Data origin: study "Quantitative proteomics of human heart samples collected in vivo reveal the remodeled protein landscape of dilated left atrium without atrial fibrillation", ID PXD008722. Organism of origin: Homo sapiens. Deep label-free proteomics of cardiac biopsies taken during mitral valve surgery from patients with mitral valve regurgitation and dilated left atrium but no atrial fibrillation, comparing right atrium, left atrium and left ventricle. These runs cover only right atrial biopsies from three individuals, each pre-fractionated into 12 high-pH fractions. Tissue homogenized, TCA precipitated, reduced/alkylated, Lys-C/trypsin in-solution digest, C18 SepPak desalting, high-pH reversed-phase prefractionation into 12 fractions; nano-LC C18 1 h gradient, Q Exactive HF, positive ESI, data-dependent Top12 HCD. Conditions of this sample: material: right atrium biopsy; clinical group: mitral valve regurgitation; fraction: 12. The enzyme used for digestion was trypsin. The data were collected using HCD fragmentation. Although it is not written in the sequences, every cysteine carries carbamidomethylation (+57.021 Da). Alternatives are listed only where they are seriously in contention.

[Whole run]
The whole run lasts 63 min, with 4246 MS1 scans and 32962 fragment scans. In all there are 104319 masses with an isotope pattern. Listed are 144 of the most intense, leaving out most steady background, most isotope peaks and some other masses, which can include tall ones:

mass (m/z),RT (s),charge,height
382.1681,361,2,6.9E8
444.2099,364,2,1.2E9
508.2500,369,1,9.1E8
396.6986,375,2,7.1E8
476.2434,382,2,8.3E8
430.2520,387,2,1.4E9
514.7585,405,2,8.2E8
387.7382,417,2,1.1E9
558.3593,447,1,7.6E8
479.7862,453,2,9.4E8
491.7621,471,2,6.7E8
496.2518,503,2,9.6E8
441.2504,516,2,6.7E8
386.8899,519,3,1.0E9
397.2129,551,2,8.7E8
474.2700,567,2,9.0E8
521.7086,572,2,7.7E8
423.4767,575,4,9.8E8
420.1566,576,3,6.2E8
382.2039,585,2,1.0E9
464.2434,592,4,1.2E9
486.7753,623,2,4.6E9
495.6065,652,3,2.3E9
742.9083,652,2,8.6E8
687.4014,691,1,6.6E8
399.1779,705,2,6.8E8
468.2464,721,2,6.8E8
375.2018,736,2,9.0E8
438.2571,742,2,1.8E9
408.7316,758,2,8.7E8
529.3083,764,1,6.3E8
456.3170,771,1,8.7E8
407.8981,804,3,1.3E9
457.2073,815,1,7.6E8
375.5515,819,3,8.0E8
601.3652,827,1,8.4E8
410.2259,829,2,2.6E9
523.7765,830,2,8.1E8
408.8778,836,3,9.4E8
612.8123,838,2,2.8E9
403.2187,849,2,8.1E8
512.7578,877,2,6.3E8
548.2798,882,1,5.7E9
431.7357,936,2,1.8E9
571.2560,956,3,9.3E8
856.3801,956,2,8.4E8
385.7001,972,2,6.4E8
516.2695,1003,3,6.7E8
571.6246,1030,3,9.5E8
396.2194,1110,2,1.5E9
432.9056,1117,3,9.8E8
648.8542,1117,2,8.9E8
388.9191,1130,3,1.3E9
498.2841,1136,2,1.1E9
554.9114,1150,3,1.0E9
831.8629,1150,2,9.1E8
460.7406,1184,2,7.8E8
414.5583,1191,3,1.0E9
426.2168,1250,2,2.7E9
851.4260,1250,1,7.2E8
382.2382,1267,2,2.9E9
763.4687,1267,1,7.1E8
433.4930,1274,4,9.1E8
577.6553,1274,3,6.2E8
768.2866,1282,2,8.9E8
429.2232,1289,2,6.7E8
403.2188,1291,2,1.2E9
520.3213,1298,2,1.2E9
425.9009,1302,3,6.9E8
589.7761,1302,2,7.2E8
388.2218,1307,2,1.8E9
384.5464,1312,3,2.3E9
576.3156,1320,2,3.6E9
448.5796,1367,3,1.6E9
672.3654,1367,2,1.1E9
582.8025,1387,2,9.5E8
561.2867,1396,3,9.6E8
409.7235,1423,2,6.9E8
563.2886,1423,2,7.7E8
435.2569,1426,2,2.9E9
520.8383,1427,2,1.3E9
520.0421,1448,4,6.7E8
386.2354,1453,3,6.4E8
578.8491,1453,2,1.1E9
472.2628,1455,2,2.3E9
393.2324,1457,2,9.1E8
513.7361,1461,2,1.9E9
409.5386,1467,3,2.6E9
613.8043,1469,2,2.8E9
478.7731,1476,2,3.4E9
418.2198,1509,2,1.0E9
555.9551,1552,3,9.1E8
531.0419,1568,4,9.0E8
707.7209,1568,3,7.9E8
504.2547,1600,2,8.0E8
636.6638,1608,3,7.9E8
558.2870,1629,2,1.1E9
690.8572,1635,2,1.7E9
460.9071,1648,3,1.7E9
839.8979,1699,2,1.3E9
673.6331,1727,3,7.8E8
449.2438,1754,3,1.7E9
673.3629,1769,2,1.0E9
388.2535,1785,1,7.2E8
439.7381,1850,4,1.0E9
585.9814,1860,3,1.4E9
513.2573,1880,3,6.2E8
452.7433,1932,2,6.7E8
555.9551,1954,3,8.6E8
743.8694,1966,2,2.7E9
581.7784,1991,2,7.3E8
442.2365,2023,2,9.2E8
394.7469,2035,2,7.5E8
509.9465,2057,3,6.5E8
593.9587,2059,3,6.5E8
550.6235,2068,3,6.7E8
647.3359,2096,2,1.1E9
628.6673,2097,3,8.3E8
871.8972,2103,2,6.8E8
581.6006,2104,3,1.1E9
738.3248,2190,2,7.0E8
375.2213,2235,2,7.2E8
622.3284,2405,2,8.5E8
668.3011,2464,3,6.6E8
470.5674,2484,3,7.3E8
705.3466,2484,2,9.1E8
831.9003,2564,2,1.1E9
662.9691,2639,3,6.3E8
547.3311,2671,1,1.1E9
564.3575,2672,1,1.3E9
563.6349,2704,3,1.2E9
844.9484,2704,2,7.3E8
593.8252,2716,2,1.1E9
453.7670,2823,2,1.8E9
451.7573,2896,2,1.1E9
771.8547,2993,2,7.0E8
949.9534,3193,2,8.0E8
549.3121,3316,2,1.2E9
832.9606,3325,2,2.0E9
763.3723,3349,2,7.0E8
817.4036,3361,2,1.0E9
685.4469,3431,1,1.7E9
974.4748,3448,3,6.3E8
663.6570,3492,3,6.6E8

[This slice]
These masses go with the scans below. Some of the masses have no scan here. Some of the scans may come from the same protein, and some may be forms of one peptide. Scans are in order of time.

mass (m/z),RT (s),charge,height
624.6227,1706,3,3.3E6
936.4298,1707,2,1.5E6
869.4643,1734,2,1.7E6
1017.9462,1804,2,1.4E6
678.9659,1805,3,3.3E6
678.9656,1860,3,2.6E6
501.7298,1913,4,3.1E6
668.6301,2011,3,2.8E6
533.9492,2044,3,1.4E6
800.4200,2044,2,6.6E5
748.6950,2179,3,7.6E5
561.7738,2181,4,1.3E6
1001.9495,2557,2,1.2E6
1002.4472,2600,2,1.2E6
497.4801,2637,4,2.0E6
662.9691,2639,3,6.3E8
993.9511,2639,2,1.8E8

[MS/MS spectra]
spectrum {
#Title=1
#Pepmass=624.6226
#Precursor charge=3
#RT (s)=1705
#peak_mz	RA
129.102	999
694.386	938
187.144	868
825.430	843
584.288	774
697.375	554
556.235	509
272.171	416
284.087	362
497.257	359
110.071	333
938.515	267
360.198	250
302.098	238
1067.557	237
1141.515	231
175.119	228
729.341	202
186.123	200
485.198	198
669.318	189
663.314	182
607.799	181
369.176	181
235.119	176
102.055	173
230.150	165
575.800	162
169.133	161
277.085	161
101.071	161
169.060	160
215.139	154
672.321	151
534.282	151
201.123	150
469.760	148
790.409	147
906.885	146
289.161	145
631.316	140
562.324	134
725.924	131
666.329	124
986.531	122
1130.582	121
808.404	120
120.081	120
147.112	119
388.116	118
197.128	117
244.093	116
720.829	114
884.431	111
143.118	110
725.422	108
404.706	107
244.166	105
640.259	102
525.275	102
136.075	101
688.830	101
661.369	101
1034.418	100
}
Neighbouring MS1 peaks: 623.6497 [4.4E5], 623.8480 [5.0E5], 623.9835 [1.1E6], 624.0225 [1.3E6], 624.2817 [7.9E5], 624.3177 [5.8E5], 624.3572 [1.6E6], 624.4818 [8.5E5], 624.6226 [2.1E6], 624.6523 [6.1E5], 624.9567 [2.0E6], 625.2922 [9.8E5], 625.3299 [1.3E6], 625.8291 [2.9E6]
Assigned peaks: 175.119: y1 | 289.161: y2 | 360.198: y3 | 497.257: y4 | 584.288: y5 | 697.375: y6 | 825.430: y7 | 938.515: y8 | 469.760: y8++ | 1067.557: y9 | 534.282: y9++ | 607.799: y10++ | 672.321: y11++ | 729.341: y12++ | 302.098: b3 | 808.404: y7-NH3 | 404.706: y7-NH3++ | 525.275: y9-H2O++ | 575.800: y10-CH4SO++ | 663.314: y11-H2O++ | 720.829: y12-NH3++ | 169.060: b2-H2O | 284.087: b3-H2O | 640.259: b6-H2O | 102.055: a1 | 201.123: LS internal | 244.093: NE internal | 277.085: EM(ox) internal | 101.071: Q immonium | 110.071: H immonium
Top hit: EGDLNEM(ox)EIQLSHANR
Est. probability: 99%
Source protein: Myosin-6 (MYH6, P13533) (or a close relative)

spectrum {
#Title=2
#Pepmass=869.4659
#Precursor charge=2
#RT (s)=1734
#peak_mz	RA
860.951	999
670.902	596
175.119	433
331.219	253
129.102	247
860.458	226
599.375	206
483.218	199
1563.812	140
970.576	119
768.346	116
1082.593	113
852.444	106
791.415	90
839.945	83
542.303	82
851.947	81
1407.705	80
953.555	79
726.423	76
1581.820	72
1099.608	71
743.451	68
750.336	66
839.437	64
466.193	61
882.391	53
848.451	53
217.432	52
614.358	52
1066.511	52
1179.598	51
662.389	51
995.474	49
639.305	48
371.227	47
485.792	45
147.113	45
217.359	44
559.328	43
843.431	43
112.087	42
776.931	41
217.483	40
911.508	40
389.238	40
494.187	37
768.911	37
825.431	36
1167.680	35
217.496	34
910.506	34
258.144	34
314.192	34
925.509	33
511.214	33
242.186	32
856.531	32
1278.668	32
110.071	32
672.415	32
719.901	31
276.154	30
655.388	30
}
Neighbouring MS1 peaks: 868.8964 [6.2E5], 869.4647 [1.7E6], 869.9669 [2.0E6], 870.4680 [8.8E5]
Assigned peaks: 175.119: y1 | 331.219: y2 | 559.328: y4 | 672.415: y5 | 743.451: y6 | 856.531: y7 | 970.576: y8 | 485.792: y8++ | 1099.608: y9 | 614.358: y10++ | 670.902: y11++ | 776.931: y13++ | 511.214: b5 | 639.305: b6 | 768.346: b7 | 882.391: b8 | 995.474: b9 | 1066.511: b10 | 1179.598: b11 | 1278.668: b12 | 1407.705: b13 | 1563.812: b14 | 314.192: y2-NH3 | 542.303: y4-NH3 | 655.388: y5-NH3 | 726.423: y6-NH3 | 953.555: y8-NH3 | 1082.593: y9-NH3 | 662.389: y11-NH3++ | 719.901: y12-NH3++ | 825.431: y14-NH3++ | 494.187: b5-NH3 | 750.336: b7-H2O | 483.218: a5 | 860.458: parent-H2O++ | 860.951: parent-NH3++ | 242.186: LK internal | 258.144: KE internal | 371.227: LKE internal | 112.087: R-NH3 immonium
Top hit: AND(-h2o)DLKENIAIVERR
Est. probability: 50%
Alternatives: ANDD(-h2o)LKENIAIVERR, 35%
The site of the modification is ambiguous.
Source protein: Myosin-6 (MYH6, P13533) (or a close relative)

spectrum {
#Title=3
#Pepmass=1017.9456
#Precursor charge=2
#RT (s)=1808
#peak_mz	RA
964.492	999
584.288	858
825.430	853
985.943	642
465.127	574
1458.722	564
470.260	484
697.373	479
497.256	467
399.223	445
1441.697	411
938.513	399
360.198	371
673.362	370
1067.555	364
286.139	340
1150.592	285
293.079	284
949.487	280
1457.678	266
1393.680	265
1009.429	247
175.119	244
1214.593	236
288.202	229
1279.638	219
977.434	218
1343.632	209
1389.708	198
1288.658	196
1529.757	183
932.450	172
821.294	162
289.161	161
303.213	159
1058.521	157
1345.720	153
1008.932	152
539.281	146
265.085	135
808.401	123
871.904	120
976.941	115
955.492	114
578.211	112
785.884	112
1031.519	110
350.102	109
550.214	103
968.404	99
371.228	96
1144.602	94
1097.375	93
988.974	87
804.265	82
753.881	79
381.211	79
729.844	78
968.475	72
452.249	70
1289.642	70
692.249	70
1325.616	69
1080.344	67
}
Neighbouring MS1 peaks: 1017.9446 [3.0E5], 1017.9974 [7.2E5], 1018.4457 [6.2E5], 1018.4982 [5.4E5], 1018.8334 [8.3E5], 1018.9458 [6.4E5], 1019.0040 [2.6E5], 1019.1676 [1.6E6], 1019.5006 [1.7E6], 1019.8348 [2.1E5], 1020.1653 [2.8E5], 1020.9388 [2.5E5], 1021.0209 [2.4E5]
Compared with scan 1, this peptide measures about 163.03 Da heavier. The peaks in common include scan 1's y2, y3, y4, y5, y6, y7, y8 and y9. Shifted by that mass: that scan's b3 to 465.127 (b4 here).
Assigned peaks: 175.119: y1 | 289.161: y2 | 360.198: y3 | 497.256: y4 | 584.288: y5 | 697.373: y6 | 825.430: y7 | 938.513: y8 | 1067.555: y9 | 1214.593: y10 | 1343.632: y11 | 1457.678: y12 | 785.884: y13++ | 871.904: y15++ | 293.079: b2 | 350.102: b3 | 465.127: b4 | 578.211: b5 | 692.249: b6 | 821.294: b7 | 1097.375: b9 | 808.401: y7-NH3 | 1150.592: y10-CH4SO | 1279.638: y11-CH4SO | 1325.616: y11-H2O | 1393.680: y12-CH4SO | 753.881: y13-CH4SO++ | 804.265: b7-NH3 | 1080.344: b9-NH3 | 265.085: a2 | 550.214: a5 | 985.943: parent-CH4SO++ | 1008.932: parent-H2O++ | 1009.429: parent-NH3++ | 286.139: GDL internal
Top hit: M(diox)EGDLNEM(ox)EIQLSHANR
Est. probability: 85%
Alternatives: other, 15%
Source protein: Myosin-6 (MYH6, P13533) (or a close relative)

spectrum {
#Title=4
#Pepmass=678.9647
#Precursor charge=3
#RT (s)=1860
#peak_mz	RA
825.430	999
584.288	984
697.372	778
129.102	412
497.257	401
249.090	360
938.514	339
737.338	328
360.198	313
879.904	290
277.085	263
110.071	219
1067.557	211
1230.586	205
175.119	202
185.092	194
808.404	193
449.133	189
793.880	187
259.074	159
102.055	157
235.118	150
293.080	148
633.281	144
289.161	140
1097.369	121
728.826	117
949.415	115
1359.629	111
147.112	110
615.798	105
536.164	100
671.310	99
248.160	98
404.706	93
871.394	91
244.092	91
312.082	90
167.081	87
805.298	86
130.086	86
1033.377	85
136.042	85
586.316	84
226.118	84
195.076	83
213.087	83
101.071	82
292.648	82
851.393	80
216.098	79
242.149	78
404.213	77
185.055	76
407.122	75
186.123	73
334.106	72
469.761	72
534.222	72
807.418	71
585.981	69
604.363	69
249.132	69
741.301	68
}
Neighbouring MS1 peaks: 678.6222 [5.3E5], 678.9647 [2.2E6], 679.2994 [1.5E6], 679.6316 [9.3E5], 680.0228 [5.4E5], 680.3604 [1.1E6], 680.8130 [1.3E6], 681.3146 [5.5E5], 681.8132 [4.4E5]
Same neutral mass as scan 3, in a different charge state. A modification may sit on another residue here, which would move the fragments between the two sites. Shared peaks include that scan's y2, y3, y4, y5, y6, y7, y8 and y9.
Assigned peaks: 175.119: y1 | 289.161: y2 | 360.198: y3 | 497.257: y4 | 249.132: y4++ | 584.288: y5 | 292.648: y5++ | 697.372: y6 | 825.430: y7 | 938.514: y8 | 469.761: y8++ | 1067.557: y9 | 1230.586: y10 | 615.798: y10++ | 1359.629: y11 | 737.338: y12++ | 793.880: y13++ | 851.393: y14++ | 879.904: y15++ | 277.085: b2 | 334.106: b3 | 449.133: b4 | 805.298: b7 | 1097.369: b9 | 807.418: y7-H2O | 808.404: y7-NH3 | 404.213: y7-H2O++ | 404.706: y7-NH3++ | 671.310: y11-H2O++ | 728.826: y12-NH3++ | 871.394: y15-NH3++ | 213.087: b2-CH4SO | 259.074: b2-H2O | 741.301: b7-CH4SO | 1033.377: b9-CH4SO | 249.090: a2 | 216.098: NE-CO internal | 242.149: IQ internal | 244.092: NE internal | 293.080: EM(diox) internal | 407.122: NEM(diox) internal | 534.222: M(diox)EIQ internal | 536.164: NEM(diox)E internal | 101.071: Q immonium | 102.055: E immonium | 110.071: H immonium
Top hit: M(ox)EGDLNEM(diox)EIQLSHANR
Est. probability: 90%
Source protein: Myosin-6 (MYH6, P13533) (or a close relative)

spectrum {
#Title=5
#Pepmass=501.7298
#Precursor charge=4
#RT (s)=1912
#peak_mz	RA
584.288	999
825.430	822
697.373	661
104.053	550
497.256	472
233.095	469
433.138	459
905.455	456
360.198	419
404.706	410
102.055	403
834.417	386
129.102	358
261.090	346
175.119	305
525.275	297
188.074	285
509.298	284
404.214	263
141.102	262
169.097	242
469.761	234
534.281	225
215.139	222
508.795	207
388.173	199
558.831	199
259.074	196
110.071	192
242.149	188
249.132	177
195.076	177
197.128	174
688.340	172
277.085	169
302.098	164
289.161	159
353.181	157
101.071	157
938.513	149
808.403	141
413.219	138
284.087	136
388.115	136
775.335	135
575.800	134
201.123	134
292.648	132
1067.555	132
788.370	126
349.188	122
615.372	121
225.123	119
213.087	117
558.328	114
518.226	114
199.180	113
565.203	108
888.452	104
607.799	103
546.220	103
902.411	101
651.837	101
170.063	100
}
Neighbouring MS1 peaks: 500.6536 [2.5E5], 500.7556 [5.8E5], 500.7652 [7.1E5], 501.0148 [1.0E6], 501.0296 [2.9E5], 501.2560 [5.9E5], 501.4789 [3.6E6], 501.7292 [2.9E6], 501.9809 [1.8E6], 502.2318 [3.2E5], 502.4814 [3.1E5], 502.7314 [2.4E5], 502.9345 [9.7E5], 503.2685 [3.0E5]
Assigned peaks: 175.119: y1 | 289.161: y2 | 360.198: y3 | 497.256: y4 | 249.132: y4++ | 584.288: y5 | 292.648: y5++ | 697.373: y6 | 349.188: y6++ | 825.430: y7 | 413.219: y7++ | 938.513: y8 | 469.761: y8++ | 1067.555: y9 | 534.281: y9++ | 607.799: y10++ | 261.090: b2 | 433.138: b4 | 546.220: b5 | 808.403: y7-NH3 | 404.214: y7-H2O++ | 404.706: y7-NH3++ | 525.275: y9-H2O++ | 575.800: y10-CH4SO++ | 233.095: a2 | 518.226: a5 | 201.123: LS internal | 242.149: IQ internal | 259.074: EM(ox)-H2O internal | 277.085: EM(ox) internal | 284.087: EGD-H2O internal | 302.098: EGD internal | 101.071: Q immonium | 102.055: E immonium | 104.053: M immonium | 110.071: H immonium
Top hit: MEGDLNEM(ox)EIQLSHANR via the M+1 peak
Est. probability: 98%
Source protein: Myosin-6 (MYH6, P13533) (or a close relative)

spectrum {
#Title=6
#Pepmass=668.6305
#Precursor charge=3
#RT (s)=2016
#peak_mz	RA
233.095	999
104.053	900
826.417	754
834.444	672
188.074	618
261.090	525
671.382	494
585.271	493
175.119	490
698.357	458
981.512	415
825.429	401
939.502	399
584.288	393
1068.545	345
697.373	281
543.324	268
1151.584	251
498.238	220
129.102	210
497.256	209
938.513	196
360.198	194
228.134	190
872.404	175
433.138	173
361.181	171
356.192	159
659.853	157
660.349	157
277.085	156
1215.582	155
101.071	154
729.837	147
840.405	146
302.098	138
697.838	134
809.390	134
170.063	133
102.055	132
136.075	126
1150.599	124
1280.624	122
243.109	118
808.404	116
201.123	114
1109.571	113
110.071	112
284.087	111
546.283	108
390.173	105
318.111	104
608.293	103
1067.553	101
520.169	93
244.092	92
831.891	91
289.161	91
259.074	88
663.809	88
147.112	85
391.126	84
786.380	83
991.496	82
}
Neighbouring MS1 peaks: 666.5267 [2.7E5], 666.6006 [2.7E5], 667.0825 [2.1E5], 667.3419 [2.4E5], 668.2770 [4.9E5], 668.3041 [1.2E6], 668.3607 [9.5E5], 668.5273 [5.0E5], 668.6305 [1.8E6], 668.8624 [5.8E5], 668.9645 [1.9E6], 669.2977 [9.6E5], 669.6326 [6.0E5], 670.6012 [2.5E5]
Assigned peaks: 175.119: y1 | 289.161: y2 | 360.198: y3 | 497.256: y4 | 584.288: y5 | 697.373: y6 | 826.417: y7 | 939.502: y8 | 1068.545: y9 | 1215.582: y10 | 608.293: y10++ | 729.837: y12++ | 786.380: y13++ | 872.404: y15++ | 261.090: b2 | 318.111: b3 | 433.138: b4 | 808.404: y7-H2O | 809.390: y7-NH3 | 1151.584: y10-CH4SO | 1280.624: y11-CH4SO | 663.809: y11-H2O++ | 697.838: y12-CH4SO++ | 840.405: y15-CH4SO++ | 233.095: a2 | 201.123: LS internal | 228.134: LN internal | 244.092: NE internal | 259.074: EM(ox)-H2O internal | 277.085: EM(ox) internal | 284.087: EGD-H2O internal | 302.098: EGD internal | 391.126: NEM(ox) internal | 520.169: NEM(ox)E internal | 102.055: E immonium | 104.053: M immonium | 110.071: H immonium
Top hit: MEGDLNEM(ox)EIQ(deam)LSHANR
Est. probability: 45%
Alternatives: MEGDLNEM(ox)EIQLSHAN(deam)R, 30%; other, 25%
The site of the modification is ambiguous.
Source protein: Myosin-6 (MYH6, P13533) (or a close relative), if the peptide is right

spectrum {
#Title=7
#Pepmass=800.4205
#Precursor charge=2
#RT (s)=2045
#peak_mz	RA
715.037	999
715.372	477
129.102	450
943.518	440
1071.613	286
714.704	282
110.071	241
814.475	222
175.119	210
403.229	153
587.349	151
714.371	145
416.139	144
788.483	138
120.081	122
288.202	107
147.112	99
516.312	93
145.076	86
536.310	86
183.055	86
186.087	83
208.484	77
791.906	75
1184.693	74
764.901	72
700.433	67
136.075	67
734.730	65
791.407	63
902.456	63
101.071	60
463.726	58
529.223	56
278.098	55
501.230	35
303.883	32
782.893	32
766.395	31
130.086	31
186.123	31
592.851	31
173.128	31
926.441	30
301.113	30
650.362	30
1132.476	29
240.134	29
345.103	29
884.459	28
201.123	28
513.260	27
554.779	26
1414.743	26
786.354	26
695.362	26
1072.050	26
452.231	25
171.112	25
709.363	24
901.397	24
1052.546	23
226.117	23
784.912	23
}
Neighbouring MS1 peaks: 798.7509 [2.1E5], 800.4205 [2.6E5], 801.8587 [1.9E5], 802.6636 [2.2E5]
Assigned peaks: 175.119: y1 | 403.229: y3 | 516.312: y4 | 587.349: y5 | 700.433: y6 | 814.475: y7 | 943.518: y8 | 1071.613: y9 | 536.310: y9++ | 1184.693: y10 | 592.851: y10++ | 650.362: y11++ | 1414.743: y12 | 764.901: y13++ | 186.087: b2 | 301.113: b3 | 416.139: b4 | 529.223: b5 | 786.354: b7 | 501.230: a5 | 791.407: parent-H2O++ | 791.906: parent-NH3++ | 345.103: NDD internal
Top hit: ANDDLKENIAIVER
Est. probability: 99%
Source protein: Myosin-6 (MYH6, P13533) (or a close relative)

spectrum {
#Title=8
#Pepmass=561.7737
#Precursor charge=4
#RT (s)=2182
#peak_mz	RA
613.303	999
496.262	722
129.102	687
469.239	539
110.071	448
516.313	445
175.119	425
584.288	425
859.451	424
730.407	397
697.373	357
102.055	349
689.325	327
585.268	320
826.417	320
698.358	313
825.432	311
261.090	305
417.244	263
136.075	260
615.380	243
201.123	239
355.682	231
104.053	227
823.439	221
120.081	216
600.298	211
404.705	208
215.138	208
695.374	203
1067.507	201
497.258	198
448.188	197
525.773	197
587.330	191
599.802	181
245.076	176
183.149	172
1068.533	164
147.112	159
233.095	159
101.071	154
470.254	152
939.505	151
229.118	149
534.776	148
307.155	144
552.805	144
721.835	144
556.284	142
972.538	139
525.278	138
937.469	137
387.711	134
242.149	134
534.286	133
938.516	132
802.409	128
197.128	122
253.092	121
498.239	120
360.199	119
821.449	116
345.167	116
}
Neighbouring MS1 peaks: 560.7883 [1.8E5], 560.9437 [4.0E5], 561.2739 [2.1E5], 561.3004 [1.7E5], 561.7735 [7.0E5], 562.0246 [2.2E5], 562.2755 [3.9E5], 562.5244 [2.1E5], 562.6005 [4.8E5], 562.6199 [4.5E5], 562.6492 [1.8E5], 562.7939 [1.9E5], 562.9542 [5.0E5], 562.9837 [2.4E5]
Relative to scan 1, the neutral mass is about 372.22 Da heavier. The peaks in common include scan 1's y1, y3, y4, y5 and y6.
Assigned peaks: 175.119: y1 | 360.199: y3 | 497.258: y4 | 584.288: y5 | 697.373: y6 | 826.417: y7 | 939.505: y8 | 470.254: y8++ | 1068.533: y9 | 534.776: y9++ | 600.298: y10++ | 721.835: y12++ | 129.102: b2++ | 689.325: b6 | 345.167: b6++ | 802.409: b7 | 404.705: y7-H2O++ | 525.773: y9-H2O++ | 556.284: b5-H2O | 102.055: E immonium | 104.053: M immonium | 110.071: H immonium
Top hit: KKMEGDLNEMEIQ(deam)LSHANR
Est. probability: 85%
Alternatives: KKMEGDLN(deam)EMEIQLSHANR, 10%
The site of the modification is ambiguous.
Source protein: Myosin-6 (MYH6, P13533) (or a close relative)

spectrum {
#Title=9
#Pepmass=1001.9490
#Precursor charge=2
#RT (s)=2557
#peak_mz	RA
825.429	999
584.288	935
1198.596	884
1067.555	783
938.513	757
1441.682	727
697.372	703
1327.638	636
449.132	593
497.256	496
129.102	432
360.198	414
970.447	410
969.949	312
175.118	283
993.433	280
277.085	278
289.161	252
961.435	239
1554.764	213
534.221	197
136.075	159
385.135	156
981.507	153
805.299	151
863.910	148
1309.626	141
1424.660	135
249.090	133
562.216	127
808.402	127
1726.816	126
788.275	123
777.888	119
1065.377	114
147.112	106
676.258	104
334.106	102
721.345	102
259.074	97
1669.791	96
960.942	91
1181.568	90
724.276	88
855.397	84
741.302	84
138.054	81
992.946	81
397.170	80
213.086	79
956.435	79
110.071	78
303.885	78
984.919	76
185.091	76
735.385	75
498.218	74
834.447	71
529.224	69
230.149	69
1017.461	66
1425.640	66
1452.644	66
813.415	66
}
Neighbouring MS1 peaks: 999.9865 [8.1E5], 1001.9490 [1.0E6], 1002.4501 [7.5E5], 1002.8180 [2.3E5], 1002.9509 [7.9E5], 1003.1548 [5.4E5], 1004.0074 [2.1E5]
Compared with scan 4, this peptide measures about 31.99 Da lighter. The peaks in common include scan 4's y2, y3, y4, y5, y6, y7, y8 and y9. Moved by the same mass, divided by the ion's charge: scan 4's b9 to 1065.377, y10 to 1198.596, y11 to 1327.638, y12++ to 721.345, y13++ to 777.888.
Assigned peaks: 175.118: y1 | 289.161: y2 | 360.198: y3 | 497.256: y4 | 584.288: y5 | 697.372: y6 | 825.429: y7 | 938.513: y8 | 1067.555: y9 | 1198.596: y10 | 1327.638: y11 | 1441.682: y12 | 721.345: y12++ | 1554.764: y13 | 777.888: y13++ | 1669.791: y14 | 1726.816: y15 | 863.910: y15++ | 277.085: b2 | 334.106: b3 | 449.132: b4 | 562.216: b5 | 676.258: b6 | 805.299: b7 | 1065.377: b9 | 808.402: y7-NH3 | 1181.568: y10-NH3 | 1309.626: y11-H2O | 1424.660: y12-NH3 | 855.397: y15-NH3++ | 213.086: b2-CH4SO | 259.074: b2-H2O | 385.135: b4-CH4SO | 498.218: b5-CH4SO | 741.302: b7-CH4SO | 788.275: b7-NH3 | 249.090: a2 | 534.221: a5 | 969.949: parent-CH4SO++ | 992.946: parent-H2O++ | 993.433: parent-NH3++ | 110.071: H immonium | 970.447: parent-CH4SO++ isotope
Top hit: M(ox)EGDLNEMEIQLSHANR
Est. probability: 99%
Source protein: Myosin-6 (MYH6, P13533) (or a close relative)

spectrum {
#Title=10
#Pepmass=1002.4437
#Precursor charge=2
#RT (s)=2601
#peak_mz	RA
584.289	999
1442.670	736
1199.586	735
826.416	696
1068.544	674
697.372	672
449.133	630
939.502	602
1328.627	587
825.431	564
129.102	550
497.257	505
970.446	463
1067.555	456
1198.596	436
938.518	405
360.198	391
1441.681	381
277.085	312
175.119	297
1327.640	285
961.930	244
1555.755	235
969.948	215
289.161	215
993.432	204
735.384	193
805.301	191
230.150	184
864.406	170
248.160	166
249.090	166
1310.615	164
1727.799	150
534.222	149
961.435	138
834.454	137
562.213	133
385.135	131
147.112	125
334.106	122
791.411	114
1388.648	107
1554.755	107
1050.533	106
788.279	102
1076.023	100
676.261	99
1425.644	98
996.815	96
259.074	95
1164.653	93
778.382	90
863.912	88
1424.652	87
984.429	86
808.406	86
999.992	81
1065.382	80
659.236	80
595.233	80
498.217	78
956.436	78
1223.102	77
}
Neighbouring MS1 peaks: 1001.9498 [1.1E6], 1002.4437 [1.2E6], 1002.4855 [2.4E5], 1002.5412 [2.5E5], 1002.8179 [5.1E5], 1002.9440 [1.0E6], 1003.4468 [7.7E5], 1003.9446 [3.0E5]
Against scan 9, this peptide measures about 0.99 Da heavier. Recurring here: scan 9's b7, b9, y1, y2, y3, y4, y5 and y6. Moved by the same mass: that scan's y7 to 826.416, y8 to 939.502, y9 to 1068.544, y10 to 1199.586, y11 to 1328.627.
Assigned peaks: 175.119: y1 | 289.161: y2 | 360.198: y3 | 497.257: y4 | 584.289: y5 | 697.372: y6 | 826.416: y7 | 939.502: y8 | 1068.544: y9 | 1199.586: y10 | 1328.627: y11 | 1442.670: y12 | 1555.755: y13 | 778.382: y13++ | 1727.799: y15 | 864.406: y15++ | 277.085: b2 | 334.106: b3 | 449.133: b4 | 562.213: b5 | 676.261: b6 | 805.301: b7 | 1065.382: b9 | 808.406: y7-H2O | 1050.533: y9-H2O | 1310.615: y11-H2O | 1424.652: y12-H2O | 1425.644: y12-NH3 | 259.074: b2-H2O | 385.135: b4-CH4SO | 498.217: b5-CH4SO | 659.236: b6-NH3 | 788.279: b7-NH3 | 249.090: a2 | 534.222: a5 | 970.446: parent-CH4SO++ | 993.432: parent-H2O++
Top hit: M(ox)EGDLNEMEIQ(deam)LSHANR
Est. probability: 95%
Source protein: Myosin-6 (MYH6, P13533) (or a close relative)

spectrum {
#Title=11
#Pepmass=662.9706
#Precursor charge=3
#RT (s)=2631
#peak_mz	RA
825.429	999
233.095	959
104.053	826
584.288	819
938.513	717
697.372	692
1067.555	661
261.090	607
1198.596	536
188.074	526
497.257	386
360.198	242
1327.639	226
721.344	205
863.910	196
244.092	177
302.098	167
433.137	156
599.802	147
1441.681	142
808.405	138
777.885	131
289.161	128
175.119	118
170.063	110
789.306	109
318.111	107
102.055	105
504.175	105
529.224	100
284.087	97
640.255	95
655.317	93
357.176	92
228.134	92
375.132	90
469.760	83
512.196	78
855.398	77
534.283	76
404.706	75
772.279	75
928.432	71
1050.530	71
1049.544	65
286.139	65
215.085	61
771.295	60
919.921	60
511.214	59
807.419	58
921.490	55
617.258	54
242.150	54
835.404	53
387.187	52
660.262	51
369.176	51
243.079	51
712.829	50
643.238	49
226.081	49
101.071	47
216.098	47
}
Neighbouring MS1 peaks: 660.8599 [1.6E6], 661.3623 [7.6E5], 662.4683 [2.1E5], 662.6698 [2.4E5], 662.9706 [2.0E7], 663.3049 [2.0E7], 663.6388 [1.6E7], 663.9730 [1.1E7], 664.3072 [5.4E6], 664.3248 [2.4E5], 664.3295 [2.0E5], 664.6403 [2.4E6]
Against scan 9, the neutral mass is about 15.99 Da lighter. Shared peaks include scan 9's y8, y9, y10, y11, y12, y12++, y13++ and y15++. Shifted by that mass: that scan's b2 to 261.090, b3 to 318.111, b4 to 433.137, b6 to 660.262, b7 to 789.306.
Assigned peaks: 175.119: y1 | 289.161: y2 | 360.198: y3 | 497.257: y4 | 584.288: y5 | 697.372: y6 | 825.429: y7 | 938.513: y8 | 469.760: y8++ | 1067.555: y9 | 534.283: y9++ | 1198.596: y10 | 599.802: y10++ | 1327.639: y11 | 1441.681: y12 | 721.344: y12++ | 777.885: y13++ | 835.404: y14++ | 863.910: y15++ | 928.432: y16++ | 261.090: b2 | 318.111: b3 | 433.137: b4 | 660.262: b6 | 789.306: b7 | 807.419: y7-H2O | 808.405: y7-NH3 | 404.706: y7-NH3++ | 921.490: y8-NH3 | 1049.544: y9-H2O | 1050.530: y9-NH3 | 655.317: y11-H2O++ | 712.829: y12-NH3++ | 855.398: y15-NH3++ | 919.921: y16-NH3++ | 243.079: b2-H2O | 643.238: b6-NH3 | 771.295: b7-H2O | 772.279: b7-NH3 | 233.095: a2 | 216.098: NE-CO internal | 226.081: NE-H2O internal | 228.134: LN internal | 242.150: IQ internal | 244.092: NE internal | 284.087: EGD-H2O internal | 286.139: GDL internal | 302.098: EGD internal | 357.176: LNE internal | 375.132: NEM internal | 504.175: NEME internal | 101.071: Q immonium | 102.055: E immonium | 104.053: M immonium
Top hit: MEGDLNEMEIQLSHANR
Est. probability: 99%
Source protein: Myosin-6 (MYH6, P13533) (or a close relative)

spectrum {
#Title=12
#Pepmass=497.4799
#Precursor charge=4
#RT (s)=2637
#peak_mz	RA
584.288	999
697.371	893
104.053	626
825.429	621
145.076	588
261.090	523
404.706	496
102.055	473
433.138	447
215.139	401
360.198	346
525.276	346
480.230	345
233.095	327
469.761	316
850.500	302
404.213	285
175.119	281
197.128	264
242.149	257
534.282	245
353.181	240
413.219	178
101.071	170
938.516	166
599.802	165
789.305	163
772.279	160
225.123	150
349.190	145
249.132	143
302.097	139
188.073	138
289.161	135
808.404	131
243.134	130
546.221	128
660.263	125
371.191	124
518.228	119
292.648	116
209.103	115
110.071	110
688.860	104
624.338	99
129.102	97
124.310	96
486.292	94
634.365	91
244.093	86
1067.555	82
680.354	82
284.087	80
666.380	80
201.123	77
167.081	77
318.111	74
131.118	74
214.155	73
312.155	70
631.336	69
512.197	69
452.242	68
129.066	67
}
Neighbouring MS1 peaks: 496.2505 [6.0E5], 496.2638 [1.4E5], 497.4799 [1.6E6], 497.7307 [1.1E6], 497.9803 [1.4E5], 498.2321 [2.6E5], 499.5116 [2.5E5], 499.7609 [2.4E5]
Same neutral mass as scan 11, in a different charge state and at about the same time. The peaks in common include that scan's y5, y6, y7, y8, y8++, y9, y9++ and y10++.
Assigned peaks: 175.119: y1 | 289.161: y2 | 360.198: y3 | 249.132: y4++ | 584.288: y5 | 292.648: y5++ | 697.371: y6 | 349.190: y6++ | 825.429: y7 | 413.219: y7++ | 938.516: y8 | 469.761: y8++ | 1067.555: y9 | 534.282: y9++ | 599.802: y10++ | 261.090: b2 | 318.111: b3 | 433.138: b4 | 546.221: b5 | 660.263: b6 | 789.305: b7 | 480.230: y4-NH3 | 808.404: y7-NH3 | 404.213: y7-H2O++ | 404.706: y7-NH3++ | 525.276: y9-H2O++ | 772.279: b7-NH3 | 233.095: a2 | 518.228: a5 | 201.123: LS internal | 209.103: HA internal | 214.155: IQ-CO internal | 215.139: EI-CO internal | 225.123: EI-H2O internal | 242.149: IQ internal | 243.134: EI internal | 244.093: NE internal | 284.087: EGD-H2O internal | 302.097: EGD internal | 353.181: EIQ-H2O internal | 371.191: EIQ internal | 101.071: Q immonium | 102.055: E immonium | 104.053: M immonium | 110.071: H immonium
Top hit: MEGDLNEMEIQLSHANR
Est. probability: 99%
Source protein: Myosin-6 (MYH6, P13533) (or a close relative)

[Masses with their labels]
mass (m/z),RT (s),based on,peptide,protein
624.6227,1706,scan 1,EGDLNEM(ox)EIQLSHANR,MYH6 (or a close relative)
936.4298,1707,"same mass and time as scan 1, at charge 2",EGDLNEM(ox)EIQLSHANR,MYH6 (or a close relative)
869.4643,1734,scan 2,AND(-h2o)DLKENIAIVERR (site uncertain),MYH6 (or a close relative)
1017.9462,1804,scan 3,M(diox)EGDLNEM(ox)EIQLSHANR,MYH6 (or a close relative)
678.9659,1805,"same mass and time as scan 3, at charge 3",M(diox)EGDLNEM(ox)EIQLSHANR,MYH6 (or a close relative)
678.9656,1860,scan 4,M(ox)EGDLNEM(diox)EIQLSHANR,MYH6 (or a close relative)
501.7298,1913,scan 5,MEGDLNEM(ox)EIQLSHANR via the M+1 peak,MYH6 (or a close relative)
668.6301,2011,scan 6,MEGDLNEM(ox)EIQ(deam)LSHANR (only a guess),"MYH6 (or a close relative), if the peptide is right"
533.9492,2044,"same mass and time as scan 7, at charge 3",ANDDLKENIAIVER,MYH6 (or a close relative)
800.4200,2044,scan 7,ANDDLKENIAIVER,MYH6 (or a close relative)
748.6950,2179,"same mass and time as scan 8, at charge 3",KKMEGDLNEMEIQ(deam)LSHANR (site uncertain),MYH6 (or a close relative)
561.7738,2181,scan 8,KKMEGDLNEMEIQ(deam)LSHANR (site uncertain),MYH6 (or a close relative)
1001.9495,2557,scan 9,M(ox)EGDLNEMEIQLSHANR,MYH6 (or a close relative)
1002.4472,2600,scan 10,M(ox)EGDLNEMEIQ(deam)LSHANR,MYH6 (or a close relative)
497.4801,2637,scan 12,MEGDLNEMEIQLSHANR,MYH6 (or a close relative)
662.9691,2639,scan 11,MEGDLNEMEIQLSHANR,MYH6 (or a close relative)
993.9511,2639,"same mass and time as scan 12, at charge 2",MEGDLNEMEIQLSHANR,MYH6 (or a close relative)

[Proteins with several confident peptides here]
- Scans 1, 2, 3, 4, 5, 7, 8, 9, 10, 11 and 12: 5 peptides of Myosin-6 (MYH6, P13533). These scans cover residues 1618-1636 and 1665-1679 of its 1939 residues. Each could also come from a close relative. Scan 6 may belong here too.